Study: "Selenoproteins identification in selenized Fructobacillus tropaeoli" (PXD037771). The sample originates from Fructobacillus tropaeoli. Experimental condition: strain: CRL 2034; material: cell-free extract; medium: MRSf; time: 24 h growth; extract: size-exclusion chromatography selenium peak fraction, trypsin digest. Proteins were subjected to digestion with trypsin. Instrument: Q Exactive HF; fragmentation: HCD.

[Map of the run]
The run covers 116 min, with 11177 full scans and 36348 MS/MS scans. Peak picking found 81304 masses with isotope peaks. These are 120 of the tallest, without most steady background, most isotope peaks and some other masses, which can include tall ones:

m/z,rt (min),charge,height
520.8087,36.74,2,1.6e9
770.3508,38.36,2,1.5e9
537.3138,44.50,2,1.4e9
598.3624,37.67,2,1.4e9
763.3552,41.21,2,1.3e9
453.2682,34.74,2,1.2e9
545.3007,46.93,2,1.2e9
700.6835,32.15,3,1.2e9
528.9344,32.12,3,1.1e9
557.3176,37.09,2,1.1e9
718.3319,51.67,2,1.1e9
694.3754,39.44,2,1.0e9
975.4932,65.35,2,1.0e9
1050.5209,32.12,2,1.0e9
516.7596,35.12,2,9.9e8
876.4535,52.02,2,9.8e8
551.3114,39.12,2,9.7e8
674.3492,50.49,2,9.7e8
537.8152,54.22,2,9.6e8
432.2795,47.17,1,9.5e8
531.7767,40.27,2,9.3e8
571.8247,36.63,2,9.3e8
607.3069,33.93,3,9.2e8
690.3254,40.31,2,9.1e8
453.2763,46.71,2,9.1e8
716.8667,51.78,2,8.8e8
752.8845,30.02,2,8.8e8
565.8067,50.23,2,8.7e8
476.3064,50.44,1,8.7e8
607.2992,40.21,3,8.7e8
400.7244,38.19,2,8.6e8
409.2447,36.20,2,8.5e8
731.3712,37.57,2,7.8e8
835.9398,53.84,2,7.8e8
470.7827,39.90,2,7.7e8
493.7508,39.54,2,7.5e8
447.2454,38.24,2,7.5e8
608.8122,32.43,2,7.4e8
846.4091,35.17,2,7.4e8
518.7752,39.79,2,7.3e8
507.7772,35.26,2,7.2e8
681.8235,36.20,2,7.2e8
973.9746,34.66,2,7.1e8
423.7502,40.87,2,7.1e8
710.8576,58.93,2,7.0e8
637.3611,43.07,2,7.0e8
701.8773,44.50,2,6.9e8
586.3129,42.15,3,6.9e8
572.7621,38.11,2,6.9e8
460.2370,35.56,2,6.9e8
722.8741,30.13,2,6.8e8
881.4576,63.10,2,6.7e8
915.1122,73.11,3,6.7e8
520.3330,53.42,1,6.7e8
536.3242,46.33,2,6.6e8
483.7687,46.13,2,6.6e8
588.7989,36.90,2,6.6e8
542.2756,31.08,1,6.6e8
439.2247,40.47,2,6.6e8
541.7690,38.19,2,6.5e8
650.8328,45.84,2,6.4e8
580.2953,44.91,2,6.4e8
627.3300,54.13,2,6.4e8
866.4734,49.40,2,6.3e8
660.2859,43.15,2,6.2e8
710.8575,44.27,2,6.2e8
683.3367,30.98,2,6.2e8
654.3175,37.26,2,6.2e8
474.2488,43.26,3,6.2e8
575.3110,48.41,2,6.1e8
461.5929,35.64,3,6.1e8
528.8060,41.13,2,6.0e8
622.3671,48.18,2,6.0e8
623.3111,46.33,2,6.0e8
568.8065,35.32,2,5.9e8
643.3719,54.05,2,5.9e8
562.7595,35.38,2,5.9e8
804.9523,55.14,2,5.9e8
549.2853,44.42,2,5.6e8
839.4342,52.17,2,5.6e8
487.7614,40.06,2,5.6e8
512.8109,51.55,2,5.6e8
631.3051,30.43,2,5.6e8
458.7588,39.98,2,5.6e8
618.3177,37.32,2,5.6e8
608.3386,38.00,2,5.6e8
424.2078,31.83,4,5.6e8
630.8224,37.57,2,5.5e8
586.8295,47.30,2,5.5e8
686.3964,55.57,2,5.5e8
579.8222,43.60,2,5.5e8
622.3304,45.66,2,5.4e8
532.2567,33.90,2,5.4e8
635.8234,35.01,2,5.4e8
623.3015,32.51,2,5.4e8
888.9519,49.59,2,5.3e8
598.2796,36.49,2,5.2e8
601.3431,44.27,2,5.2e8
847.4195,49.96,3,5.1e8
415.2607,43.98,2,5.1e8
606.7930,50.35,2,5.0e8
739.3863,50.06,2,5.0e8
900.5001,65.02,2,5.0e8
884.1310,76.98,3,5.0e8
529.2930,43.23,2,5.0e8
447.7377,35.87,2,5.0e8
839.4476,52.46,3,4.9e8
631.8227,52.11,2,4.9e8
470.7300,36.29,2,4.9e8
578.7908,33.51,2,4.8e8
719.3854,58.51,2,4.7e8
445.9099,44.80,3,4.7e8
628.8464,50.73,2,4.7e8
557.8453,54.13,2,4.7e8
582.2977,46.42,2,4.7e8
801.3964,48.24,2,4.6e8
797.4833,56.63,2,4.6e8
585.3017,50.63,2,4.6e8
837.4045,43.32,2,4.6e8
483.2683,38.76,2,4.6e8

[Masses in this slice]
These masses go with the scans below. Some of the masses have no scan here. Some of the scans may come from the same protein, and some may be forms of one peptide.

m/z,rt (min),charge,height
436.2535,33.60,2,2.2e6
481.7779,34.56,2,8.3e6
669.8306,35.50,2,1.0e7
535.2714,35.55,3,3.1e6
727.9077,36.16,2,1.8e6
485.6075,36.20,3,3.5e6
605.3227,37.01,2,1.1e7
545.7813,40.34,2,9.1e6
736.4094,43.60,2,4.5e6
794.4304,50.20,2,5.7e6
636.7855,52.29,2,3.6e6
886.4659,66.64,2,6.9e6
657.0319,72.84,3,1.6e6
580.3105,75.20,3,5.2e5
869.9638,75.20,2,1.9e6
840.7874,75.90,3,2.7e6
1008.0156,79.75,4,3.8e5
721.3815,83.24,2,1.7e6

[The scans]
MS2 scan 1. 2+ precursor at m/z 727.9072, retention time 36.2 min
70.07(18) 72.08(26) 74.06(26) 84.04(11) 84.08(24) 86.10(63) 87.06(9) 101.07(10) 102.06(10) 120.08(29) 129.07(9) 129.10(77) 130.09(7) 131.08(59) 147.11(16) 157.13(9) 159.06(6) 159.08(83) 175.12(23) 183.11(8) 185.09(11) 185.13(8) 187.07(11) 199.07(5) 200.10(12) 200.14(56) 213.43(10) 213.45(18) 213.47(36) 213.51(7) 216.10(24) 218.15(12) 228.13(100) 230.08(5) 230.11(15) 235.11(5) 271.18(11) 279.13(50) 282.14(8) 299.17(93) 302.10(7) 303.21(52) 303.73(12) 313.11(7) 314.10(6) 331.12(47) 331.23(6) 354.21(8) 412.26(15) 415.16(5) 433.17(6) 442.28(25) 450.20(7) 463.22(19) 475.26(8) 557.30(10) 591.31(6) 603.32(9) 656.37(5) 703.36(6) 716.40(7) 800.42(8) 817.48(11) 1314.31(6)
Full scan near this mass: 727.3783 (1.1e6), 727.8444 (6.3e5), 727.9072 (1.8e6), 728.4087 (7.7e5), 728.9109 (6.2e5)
Call: NLAIAQQIQGDKR
Certainty: almost certain
Source protein: Accessory Sec system protein Asp1 (asp1, A0A3F3H0Q4)
Fragment matches:
84.04: immonium Q-17
84.08: immonium K-17
86.10: immonium L/I
87.06: a1
101.07: immonium Q
175.12: y1
200.14: a2
228.13: b2
271.18: a3
282.14: b3-17
299.17: b3
303.21: y2
412.26: b4
475.26: y4
603.32: y5
716.40: y6

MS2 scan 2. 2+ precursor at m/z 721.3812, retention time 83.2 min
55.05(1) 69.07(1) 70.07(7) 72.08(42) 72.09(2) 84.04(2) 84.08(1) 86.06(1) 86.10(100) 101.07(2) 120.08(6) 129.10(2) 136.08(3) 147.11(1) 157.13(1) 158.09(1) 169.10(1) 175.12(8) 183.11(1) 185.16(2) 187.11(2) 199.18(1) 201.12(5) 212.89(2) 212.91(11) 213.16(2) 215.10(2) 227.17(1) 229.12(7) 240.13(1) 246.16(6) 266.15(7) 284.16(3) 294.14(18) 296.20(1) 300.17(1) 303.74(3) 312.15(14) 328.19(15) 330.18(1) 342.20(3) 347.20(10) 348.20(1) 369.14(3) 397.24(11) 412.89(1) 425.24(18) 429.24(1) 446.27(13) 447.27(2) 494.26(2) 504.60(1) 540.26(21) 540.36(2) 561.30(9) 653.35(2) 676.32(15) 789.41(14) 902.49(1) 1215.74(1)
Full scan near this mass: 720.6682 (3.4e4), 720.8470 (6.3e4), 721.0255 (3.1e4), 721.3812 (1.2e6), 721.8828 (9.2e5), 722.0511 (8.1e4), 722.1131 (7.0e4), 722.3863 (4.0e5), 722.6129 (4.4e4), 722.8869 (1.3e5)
Call: (-17.03)-QTVLDILDDVTAR
Certainty: almost certain
Source protein: Pseudouridine synthase (R53137_KAKDMLNK_00089, A0ABM9MLS3)
Fragment matches:
72.08: immonium V
84.04: a1
86.10: immonium L/I
101.07: immonium Q
158.09: y1-17
175.12: y1
183.11: int. TV-18
185.16: int. VL-28
187.11: int. DV-28
199.18: int. IL-28
201.12: int. TV
213.16: int. VL
215.10: int. DV
227.17: int. IL
229.12: int. LD
246.16: y2
284.16: a3
294.14: b3-18
312.15: b3
328.19: int. VLD
330.18: y3-17
342.20: int. LDI
347.20: y3
397.24: a4
425.24: b4
429.24: y4-17
446.27: y4
540.26: b5
561.30: y5
653.35: b6
676.32: y6
789.41: y7
902.49: y8

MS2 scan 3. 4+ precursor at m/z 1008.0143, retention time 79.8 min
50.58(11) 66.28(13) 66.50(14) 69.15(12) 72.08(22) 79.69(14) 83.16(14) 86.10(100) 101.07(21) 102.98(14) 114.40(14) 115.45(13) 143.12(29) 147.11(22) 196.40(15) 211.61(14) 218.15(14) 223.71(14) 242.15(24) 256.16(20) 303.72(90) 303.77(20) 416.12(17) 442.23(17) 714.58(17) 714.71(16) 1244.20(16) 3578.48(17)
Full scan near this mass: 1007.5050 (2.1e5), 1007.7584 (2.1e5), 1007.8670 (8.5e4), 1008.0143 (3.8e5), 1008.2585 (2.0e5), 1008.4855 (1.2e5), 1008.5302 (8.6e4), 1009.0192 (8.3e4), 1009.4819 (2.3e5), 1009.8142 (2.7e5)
Call: none found

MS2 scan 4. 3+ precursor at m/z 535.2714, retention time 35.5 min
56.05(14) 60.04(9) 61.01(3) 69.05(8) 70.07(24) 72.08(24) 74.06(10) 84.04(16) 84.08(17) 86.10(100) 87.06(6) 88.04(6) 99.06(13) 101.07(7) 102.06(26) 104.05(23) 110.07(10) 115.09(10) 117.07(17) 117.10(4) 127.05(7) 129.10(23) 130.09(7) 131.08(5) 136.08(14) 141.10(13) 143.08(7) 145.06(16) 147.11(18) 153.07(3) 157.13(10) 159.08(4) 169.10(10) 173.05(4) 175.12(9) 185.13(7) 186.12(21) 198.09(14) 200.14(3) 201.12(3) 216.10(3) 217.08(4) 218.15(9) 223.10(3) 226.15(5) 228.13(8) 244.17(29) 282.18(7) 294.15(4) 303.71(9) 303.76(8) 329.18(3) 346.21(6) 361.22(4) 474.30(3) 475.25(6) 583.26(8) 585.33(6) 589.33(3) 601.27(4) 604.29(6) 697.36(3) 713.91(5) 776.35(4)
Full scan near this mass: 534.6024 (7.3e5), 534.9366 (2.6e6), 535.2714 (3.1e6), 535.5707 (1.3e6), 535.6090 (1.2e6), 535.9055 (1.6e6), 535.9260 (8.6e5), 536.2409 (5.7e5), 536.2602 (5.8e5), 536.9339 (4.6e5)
Call: none found

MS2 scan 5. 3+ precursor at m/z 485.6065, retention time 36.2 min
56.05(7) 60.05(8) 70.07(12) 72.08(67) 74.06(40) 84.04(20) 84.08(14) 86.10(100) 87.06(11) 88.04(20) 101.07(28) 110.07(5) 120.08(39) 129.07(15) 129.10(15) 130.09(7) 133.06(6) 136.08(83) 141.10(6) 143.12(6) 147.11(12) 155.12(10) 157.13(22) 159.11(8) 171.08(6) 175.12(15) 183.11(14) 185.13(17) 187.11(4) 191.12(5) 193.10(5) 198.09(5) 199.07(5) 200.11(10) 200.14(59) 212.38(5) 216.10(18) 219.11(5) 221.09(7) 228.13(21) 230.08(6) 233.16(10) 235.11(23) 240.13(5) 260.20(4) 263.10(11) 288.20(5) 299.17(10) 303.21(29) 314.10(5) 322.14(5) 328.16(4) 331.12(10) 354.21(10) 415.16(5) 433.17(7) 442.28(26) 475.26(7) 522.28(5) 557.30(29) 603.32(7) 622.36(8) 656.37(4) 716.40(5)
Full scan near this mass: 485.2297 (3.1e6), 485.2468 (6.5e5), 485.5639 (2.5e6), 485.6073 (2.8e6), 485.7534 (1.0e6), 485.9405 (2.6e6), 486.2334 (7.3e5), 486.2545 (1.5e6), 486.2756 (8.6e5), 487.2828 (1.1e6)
Same neutral mass as scan 1, at another charge and at about the same time. Recurring here: scan 1's b2, b3, y1, y2, y4, y5 and y6.
Call: NLAIAQQIQGDKR
Certainty: almost certain
Source protein: Accessory Sec system protein Asp1 (asp1, A0A3F3H0Q4)
Fragment matches:
84.04: immonium Q-17
84.08: immonium K-17
86.10: immonium L/I
87.06: a1
88.04: immonium D
101.07: immonium Q
175.12: y1
200.14: a2
228.13: b2
299.17: b3
303.21: y2
328.16: int. AQQ
475.26: y4
522.28: y9^2
603.32: y5
716.40: y6

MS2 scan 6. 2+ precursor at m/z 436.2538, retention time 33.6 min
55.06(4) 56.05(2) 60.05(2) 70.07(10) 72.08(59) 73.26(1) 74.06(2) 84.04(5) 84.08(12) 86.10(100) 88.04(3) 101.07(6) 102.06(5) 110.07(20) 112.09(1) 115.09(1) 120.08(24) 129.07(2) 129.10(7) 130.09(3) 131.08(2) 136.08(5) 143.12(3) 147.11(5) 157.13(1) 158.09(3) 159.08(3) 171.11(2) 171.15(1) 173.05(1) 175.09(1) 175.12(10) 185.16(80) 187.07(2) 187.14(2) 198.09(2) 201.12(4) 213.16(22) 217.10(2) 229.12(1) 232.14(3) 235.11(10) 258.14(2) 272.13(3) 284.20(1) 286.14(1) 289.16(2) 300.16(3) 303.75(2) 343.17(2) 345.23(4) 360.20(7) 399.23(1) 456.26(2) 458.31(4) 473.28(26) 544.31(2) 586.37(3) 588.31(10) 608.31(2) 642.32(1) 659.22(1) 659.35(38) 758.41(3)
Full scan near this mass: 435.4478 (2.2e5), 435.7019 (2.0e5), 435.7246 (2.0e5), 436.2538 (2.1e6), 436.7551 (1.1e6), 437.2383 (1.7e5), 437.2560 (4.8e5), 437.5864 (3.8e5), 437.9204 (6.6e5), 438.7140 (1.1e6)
Call: IGLELNGR
Certainty: about even
Source protein: DUF536 domain-containing protein (FTRO_0400020, A0A3F3HCJ8), if the peptide is right
Fragment matches:
84.04: immonium E-18
86.10: immonium L/I
102.06: immonium E
112.09: immonium R-17
143.12: a2
158.09: y1-17
171.11: b2
175.12: y1
232.14: y2
284.20: b3
286.14: y5-17^2
300.16: int. GLE
588.31: y5
758.41: y7

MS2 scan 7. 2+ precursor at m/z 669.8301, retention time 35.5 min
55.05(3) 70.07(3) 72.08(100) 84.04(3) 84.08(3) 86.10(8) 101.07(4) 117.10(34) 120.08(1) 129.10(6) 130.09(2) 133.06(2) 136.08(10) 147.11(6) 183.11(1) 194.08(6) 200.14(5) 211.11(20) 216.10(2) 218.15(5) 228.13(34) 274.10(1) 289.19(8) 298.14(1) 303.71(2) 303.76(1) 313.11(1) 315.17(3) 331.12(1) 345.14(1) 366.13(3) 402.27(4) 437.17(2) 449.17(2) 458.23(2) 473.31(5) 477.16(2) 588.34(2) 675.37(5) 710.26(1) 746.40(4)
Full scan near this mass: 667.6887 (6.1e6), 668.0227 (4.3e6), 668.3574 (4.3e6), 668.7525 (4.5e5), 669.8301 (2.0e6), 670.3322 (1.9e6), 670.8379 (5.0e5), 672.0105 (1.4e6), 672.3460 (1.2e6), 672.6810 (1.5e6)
Call: VQSDYASDALAAK
Certainty: almost certain
Source protein: Accessory Sec system protein Asp1 (asp1, A0A3F3H0Q4)
Fragment matches:
72.08: immonium V
84.04: immonium Q-17
84.08: immonium K-17
86.10: immonium L/I
101.07: immonium Q
129.10: y1-18
130.09: y1-17
136.08: immonium Y
147.11: y1
200.14: a2
211.11: b2-17
216.10: int. QS
218.15: y2
228.13: b2
274.10: int. ASD
289.19: y3
298.14: b3-17
313.11: int. QSD-18
315.17: b3
331.12: int. QSD
345.14: int. ASDA
366.13: int. SDY
402.27: y4
437.17: int. SDYA
473.31: y5
588.34: y6
675.37: y7
746.40: y8

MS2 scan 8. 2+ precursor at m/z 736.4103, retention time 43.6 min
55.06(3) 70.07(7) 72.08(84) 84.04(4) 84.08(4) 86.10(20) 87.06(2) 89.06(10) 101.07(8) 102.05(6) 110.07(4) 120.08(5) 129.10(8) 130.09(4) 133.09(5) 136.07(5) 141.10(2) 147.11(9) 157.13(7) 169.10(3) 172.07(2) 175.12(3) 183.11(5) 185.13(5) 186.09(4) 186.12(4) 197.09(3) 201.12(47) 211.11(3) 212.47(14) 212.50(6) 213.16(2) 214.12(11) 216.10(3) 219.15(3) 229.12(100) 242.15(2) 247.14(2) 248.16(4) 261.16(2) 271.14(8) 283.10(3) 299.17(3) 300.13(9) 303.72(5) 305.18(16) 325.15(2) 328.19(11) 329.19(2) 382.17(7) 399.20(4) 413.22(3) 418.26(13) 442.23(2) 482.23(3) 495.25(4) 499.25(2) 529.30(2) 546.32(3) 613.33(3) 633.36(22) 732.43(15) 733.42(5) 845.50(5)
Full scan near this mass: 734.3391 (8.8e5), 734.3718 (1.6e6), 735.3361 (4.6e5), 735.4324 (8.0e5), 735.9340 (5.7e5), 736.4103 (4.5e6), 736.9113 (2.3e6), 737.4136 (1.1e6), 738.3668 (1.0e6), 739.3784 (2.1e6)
Call: VEVNGQIVSQLGTK
Certainty: almost certain
Source protein: Pseudouridine synthase (R53137_KAKDMLNK_00089, A0ABM9MLS3)
Fragment matches:
72.08: immonium V
84.04: immonium E-18
84.08: immonium K-17
86.10: immonium L/I
87.06: immonium N
101.07: immonium Q
102.05: immonium E
129.10: y1-18
130.09: y1-17
147.11: y1
172.07: int. NG
186.09: int. GQ
186.12: int. VN-28
201.12: a2
211.11: b2-18
213.16: int. IV
214.12: int. VN
216.10: int. SQ
229.12: b2
242.15: int. QI
248.16: y2
271.14: int. VNG
299.17: int. GQI
300.13: int. NGQ
305.18: y3
328.19: b3
399.20: int. VNGQ
413.22: int. NGQI
418.26: y4
442.23: b4
482.23: b5-17
499.25: b5
529.30: y5-17
546.32: y5
633.36: y6
732.43: y7
845.50: y8

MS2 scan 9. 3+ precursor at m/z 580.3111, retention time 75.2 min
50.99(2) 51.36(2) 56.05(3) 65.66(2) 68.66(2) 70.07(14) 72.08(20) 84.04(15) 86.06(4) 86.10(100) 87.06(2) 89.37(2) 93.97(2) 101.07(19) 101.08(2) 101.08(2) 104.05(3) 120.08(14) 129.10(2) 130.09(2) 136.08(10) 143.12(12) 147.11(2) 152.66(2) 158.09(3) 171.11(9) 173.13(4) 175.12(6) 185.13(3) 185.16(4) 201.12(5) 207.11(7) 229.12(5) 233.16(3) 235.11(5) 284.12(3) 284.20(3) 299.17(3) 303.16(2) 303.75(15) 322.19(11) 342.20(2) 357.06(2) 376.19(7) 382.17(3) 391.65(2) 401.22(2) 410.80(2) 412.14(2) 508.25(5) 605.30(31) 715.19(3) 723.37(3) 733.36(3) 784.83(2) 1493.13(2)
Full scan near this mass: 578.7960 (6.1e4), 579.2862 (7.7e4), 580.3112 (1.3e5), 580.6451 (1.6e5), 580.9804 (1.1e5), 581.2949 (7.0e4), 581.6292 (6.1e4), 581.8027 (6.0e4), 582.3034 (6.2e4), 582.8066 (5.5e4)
Call: YAFLDLIGLQPGEFR
Certainty: almost certain
Source protein: Pseudouridine synthase (R53137_KAKDMLNK_00089, A0ABM9MLS3)
Fragment matches:
70.07: immonium P
84.04: immonium E-18
86.10: immonium L/I
101.07: immonium Q
120.08: immonium F
136.08: immonium Y
143.12: int. IG-28
158.09: y1-17
171.11: int. IG
175.12: y1
201.12: int. LD-28
207.11: a2
229.12: int. LD
235.11: b2
284.12: int. PGE
284.20: int. LIG
299.17: int. GLQ
322.19: y2
342.20: int. LDL
376.19: int. FLD
382.17: b3
508.25: y4
605.30: y5
723.37: b6
733.36: y6

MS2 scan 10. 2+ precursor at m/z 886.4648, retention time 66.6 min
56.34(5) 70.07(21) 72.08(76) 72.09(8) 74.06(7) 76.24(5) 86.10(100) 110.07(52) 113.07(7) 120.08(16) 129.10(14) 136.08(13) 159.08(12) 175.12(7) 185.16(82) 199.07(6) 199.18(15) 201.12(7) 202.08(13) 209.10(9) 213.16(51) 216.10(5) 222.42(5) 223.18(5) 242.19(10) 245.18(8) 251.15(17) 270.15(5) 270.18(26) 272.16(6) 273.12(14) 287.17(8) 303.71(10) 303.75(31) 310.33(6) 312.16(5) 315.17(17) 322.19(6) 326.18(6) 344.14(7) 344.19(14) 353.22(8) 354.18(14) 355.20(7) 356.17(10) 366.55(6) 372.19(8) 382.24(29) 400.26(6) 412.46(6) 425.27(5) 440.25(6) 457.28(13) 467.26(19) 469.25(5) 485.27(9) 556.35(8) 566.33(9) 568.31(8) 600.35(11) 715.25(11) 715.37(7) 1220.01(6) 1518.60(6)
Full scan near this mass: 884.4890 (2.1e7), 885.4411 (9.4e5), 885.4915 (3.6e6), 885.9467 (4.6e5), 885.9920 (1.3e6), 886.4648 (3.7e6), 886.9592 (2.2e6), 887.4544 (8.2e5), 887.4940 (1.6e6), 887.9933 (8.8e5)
Call: no reliable match

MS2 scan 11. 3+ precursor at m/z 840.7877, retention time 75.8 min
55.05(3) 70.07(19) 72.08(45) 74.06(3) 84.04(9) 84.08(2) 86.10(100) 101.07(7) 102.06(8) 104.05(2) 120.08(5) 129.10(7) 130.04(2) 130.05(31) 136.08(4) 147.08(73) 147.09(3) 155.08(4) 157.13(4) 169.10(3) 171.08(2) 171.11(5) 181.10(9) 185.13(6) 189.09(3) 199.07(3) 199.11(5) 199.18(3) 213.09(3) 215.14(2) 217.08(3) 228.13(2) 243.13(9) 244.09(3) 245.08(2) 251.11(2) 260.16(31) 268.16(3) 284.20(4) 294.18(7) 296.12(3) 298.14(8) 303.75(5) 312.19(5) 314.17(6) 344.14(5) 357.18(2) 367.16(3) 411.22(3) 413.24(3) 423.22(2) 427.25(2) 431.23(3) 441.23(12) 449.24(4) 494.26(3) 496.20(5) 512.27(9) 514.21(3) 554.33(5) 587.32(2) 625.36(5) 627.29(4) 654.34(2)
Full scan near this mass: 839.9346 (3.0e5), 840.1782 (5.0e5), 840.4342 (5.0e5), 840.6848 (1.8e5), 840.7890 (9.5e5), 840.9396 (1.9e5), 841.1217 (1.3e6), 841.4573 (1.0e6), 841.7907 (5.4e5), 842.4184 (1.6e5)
Call: ESPAEIKPTQVVEDLPTLEALLQ
Certainty: about even
Source protein: HAD superfamily (Riboflavin biosynthesis) (YigB) (R53137_KAKDMLNK_00682, A0ABM9MT54), if the peptide is right
Fragment matches:
70.07: immonium P
72.08: immonium V
74.06: immonium T
84.04: immonium E-18
84.08: immonium K-17
86.10: immonium L/I
101.07: immonium Q
102.06: a1
130.05: y1-17
147.08: y1
157.13: int. AL-28
169.10: int. PA
171.11: int. PT-28
181.10: int. PT-18
185.13: int. AL
189.09: a2
199.07: b2-18
199.11: int. PT
215.14: int. TL
217.08: b2
228.13: int. QV
243.13: y2-17
245.08: int. ED
260.16: y2
294.18: int. LPT-18
296.12: b3-18
298.14: int. PAE
312.19: int. LPT
314.17: int. AEI
344.14: int. VED
367.16: b4-18
411.22: int. PAEI
427.25: y4-17
441.23: int. PTLE
496.20: b5-18
512.27: int. PTLEA
514.21: b5
625.36: int. PTLEAL
627.29: b6
654.34: int. PTQVVE

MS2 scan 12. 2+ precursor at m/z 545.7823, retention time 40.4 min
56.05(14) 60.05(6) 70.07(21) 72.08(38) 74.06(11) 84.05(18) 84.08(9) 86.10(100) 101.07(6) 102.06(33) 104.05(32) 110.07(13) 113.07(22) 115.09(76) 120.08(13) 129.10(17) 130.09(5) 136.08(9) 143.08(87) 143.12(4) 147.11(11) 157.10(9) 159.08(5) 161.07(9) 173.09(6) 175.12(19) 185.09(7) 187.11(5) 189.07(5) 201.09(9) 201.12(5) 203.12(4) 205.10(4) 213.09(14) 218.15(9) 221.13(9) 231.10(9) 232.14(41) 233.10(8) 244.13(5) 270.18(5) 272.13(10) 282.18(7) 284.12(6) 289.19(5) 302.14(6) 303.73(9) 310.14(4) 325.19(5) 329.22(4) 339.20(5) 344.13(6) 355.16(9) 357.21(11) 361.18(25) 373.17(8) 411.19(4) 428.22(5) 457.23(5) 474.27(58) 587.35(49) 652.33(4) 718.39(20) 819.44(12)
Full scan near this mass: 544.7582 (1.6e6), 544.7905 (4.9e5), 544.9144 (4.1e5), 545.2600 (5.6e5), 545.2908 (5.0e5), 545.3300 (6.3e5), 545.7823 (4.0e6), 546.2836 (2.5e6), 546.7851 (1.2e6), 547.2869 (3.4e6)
Call: AAETMILEGR
Certainty: almost certain
Source protein: Pseudouridine synthase (R53137_KAKDMLNK_00089, A0ABM9MLS3)
Fragment matches:
74.06: immonium T
84.05: immonium E-18
86.10: immonium L/I
102.06: immonium E
104.05: immonium M
115.09: a2
143.08: b2
173.09: int. AE-28
175.12: y1
201.09: int. AE
205.10: int. TM-28
213.09: int. ET-18
231.10: int. ET
232.14: y2
233.10: int. TM
244.13: a3
272.13: b3
284.12: int. AET-18
302.14: int. AET
355.16: b4-18
361.18: y3
373.17: b4
474.27: y4
587.35: y5
718.39: y6
819.44: y7

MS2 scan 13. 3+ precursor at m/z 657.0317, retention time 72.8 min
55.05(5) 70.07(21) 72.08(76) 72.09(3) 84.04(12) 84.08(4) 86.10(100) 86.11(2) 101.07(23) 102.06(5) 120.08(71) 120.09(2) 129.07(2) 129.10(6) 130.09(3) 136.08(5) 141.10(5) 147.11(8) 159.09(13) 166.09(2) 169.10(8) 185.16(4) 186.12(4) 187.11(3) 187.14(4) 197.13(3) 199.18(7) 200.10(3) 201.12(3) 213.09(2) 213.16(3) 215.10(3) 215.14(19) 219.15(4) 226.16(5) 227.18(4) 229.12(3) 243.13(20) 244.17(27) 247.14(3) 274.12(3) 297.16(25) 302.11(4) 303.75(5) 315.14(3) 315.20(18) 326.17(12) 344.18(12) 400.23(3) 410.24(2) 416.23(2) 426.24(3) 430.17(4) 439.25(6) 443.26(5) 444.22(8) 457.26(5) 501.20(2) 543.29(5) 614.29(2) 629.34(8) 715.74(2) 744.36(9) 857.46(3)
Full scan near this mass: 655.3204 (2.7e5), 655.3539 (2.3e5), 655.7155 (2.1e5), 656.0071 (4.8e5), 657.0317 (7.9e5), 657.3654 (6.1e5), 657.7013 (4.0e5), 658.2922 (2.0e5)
Call: LETLPAQFVLLDWQAPK
Certainty: almost certain
Source protein: Accessory Sec system protein Asp1 (asp1, A0A3F3H0Q4)
Fragment matches:
70.07: immonium P
72.08: immonium V
84.04: immonium E-18
84.08: immonium K-17
86.10: immonium L/I
101.07: immonium Q
102.06: immonium E
120.08: immonium F
129.10: y1-18
130.09: y1-17
141.10: int. PA-28
147.11: y1
159.09: immonium W
169.10: int. PA
185.16: int. VL-28
199.18: int. LL-28
200.10: int. AQ
201.12: int. LD-28
213.16: int. VL
215.14: a2
219.15: int. FV-28
226.16: y2-18
227.18: int. LL
229.12: int. LD
243.13: b2
244.17: y2
247.14: int. FV
274.12: int. DW-28
297.16: int. PAQ
302.11: int. DW
315.14: int. WQ
315.20: y3
326.17: b3-18
344.18: b3
410.24: int. LPAQ
426.24: y4-17
430.17: int. DWQ
439.25: b4-18
443.26: y4
457.26: b4
629.34: y5
744.36: y6
857.46: y7

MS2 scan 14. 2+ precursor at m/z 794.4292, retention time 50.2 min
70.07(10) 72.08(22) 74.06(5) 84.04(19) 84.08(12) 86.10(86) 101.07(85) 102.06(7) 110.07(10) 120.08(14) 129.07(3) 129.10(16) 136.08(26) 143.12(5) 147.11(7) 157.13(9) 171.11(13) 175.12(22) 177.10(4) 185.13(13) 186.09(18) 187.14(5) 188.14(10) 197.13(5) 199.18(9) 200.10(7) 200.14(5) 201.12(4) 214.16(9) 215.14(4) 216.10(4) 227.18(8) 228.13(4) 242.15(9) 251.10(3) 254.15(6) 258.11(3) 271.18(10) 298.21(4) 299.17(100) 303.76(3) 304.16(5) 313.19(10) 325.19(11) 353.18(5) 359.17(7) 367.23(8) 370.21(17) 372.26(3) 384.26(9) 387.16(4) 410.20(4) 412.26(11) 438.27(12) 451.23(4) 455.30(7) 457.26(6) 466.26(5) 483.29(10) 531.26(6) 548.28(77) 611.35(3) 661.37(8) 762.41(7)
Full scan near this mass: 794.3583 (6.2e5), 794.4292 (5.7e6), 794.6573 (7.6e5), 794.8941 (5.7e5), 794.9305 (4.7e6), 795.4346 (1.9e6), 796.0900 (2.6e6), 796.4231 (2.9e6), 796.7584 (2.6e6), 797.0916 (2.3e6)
Call: LGQLAQSQTLPFER
Certainty: almost certain
Source protein: Accessory Sec system protein Asp1 (asp1, A0A3F3H0Q4)
Fragment matches:
70.07: immonium P
74.06: immonium T
84.04: immonium E-18
86.10: immonium L/I
101.07: immonium Q
102.06: immonium E
120.08: immonium F
143.12: a2
157.13: int. LA-28
171.11: b2
175.12: y1
185.13: int. LA
186.09: int. GQ
187.14: int. TL-28
197.13: int. TL-18
200.10: int. AQ
214.16: int. QL-28
215.14: int. TL
216.10: int. QS
242.15: int. QL
271.18: a3
299.17: b3
304.16: y2
313.19: int. QLA
370.21: int. GQLA
384.26: a4
412.26: b4
451.23: y3
455.30: a5
466.26: b5-17
483.29: b5
531.26: y4-17
548.28: y4
611.35: b6
661.37: y5
762.41: y6

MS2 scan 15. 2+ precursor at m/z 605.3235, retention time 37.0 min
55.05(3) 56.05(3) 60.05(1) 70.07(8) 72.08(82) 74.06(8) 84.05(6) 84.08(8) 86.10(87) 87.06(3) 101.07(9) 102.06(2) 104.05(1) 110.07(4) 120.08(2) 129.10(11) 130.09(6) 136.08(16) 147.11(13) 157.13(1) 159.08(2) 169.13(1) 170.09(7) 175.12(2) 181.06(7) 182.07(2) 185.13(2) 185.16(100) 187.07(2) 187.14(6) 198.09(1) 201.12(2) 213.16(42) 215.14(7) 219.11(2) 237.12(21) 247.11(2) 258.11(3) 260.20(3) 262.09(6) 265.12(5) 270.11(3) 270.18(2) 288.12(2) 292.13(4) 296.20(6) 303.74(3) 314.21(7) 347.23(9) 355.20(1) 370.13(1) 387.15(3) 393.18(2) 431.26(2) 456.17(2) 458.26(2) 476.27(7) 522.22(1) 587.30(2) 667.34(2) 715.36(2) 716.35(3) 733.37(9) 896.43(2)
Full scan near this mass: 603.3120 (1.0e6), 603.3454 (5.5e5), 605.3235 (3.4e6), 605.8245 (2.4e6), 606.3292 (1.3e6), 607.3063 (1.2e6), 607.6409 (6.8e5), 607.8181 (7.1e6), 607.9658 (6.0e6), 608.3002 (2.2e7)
Call: VLTYQEESLK
Certainty: almost certain
Source protein: Accessory Sec system protein Asp1 (asp1, A0A3F3H0Q4)
Fragment matches:
60.05: immonium S
72.08: immonium V
74.06: immonium T
84.05: immonium E-18
84.08: immonium K-17
86.10: immonium L/I
101.07: immonium Q
102.06: immonium E
129.10: y1-18
130.09: y1-17
136.08: immonium Y
147.11: y1
185.16: a2
187.14: int. LT-28
201.12: int. SL
213.16: b2
215.14: int. LT
237.12: int. TY-28
247.11: int. TY-18
258.11: int. QE
260.20: y2
265.12: int. TY
292.13: int. YQ
296.20: b3-18
314.21: b3
347.23: y3
387.15: int. QEE
393.18: int. TYQ
458.26: y4-18
476.27: y4
522.22: int. TYQE
587.30: y5-18
715.36: y6-18
716.35: y6-17
733.37: y6
896.43: y7

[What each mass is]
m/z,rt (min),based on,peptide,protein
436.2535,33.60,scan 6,IGLELNGR (only a guess),"DUF536 domain-containing protein (A0A3F3HCJ8), if the peptide is right"
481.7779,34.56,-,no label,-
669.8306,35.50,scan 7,VQSDYASDALAAK,asp1
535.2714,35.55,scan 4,no label,-
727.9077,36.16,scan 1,NLAIAQQIQGDKR,asp1
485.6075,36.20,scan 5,NLAIAQQIQGDKR,asp1
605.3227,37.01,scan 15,VLTYQEESLK,asp1
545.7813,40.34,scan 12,AAETMILEGR,Pseudouridine synthase (A0ABM9MLS3)
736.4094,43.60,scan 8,VEVNGQIVSQLGTK,Pseudouridine synthase (A0ABM9MLS3)
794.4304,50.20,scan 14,LGQLAQSQTLPFER,asp1
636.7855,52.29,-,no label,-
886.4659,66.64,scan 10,no label,-
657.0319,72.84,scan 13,LETLPAQFVLLDWQAPK,asp1
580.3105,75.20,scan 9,YAFLDLIGLQPGEFR,Pseudouridine synthase (A0ABM9MLS3)
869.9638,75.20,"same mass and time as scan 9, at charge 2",YAFLDLIGLQPGEFR,Pseudouridine synthase (A0ABM9MLS3)
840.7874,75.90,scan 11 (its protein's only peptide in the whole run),ESPAEIKPTQVVEDLPTLEALLQ (uncertain),"HAD superfamily (Riboflavin biosynthesis) (YigB) (A0ABM9MT54), if the peptide is right (rests on one peptide)"
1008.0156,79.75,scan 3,no label,-
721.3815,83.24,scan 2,(-17.03)-QTVLDILDDVTAR,Pseudouridine synthase (A0ABM9MLS3)

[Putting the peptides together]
- Scans 1, 5, 7, 13, 14 and 15: 5 peptides of Accessory Sec system protein Asp1 (asp1, A0A3F3H0Q4). These scans cover residues 147-156, 221-233, 350-380 and 459-471 of its 477 residues.
- Scans 2, 8, 9 and 12: 4 peptides of Pseudouridine synthase (R53137_KAKDMLNK_00089, A0ABM9MLS3). These scans cover residues 22-45, 87-99 and 214-228 of its 249 residues.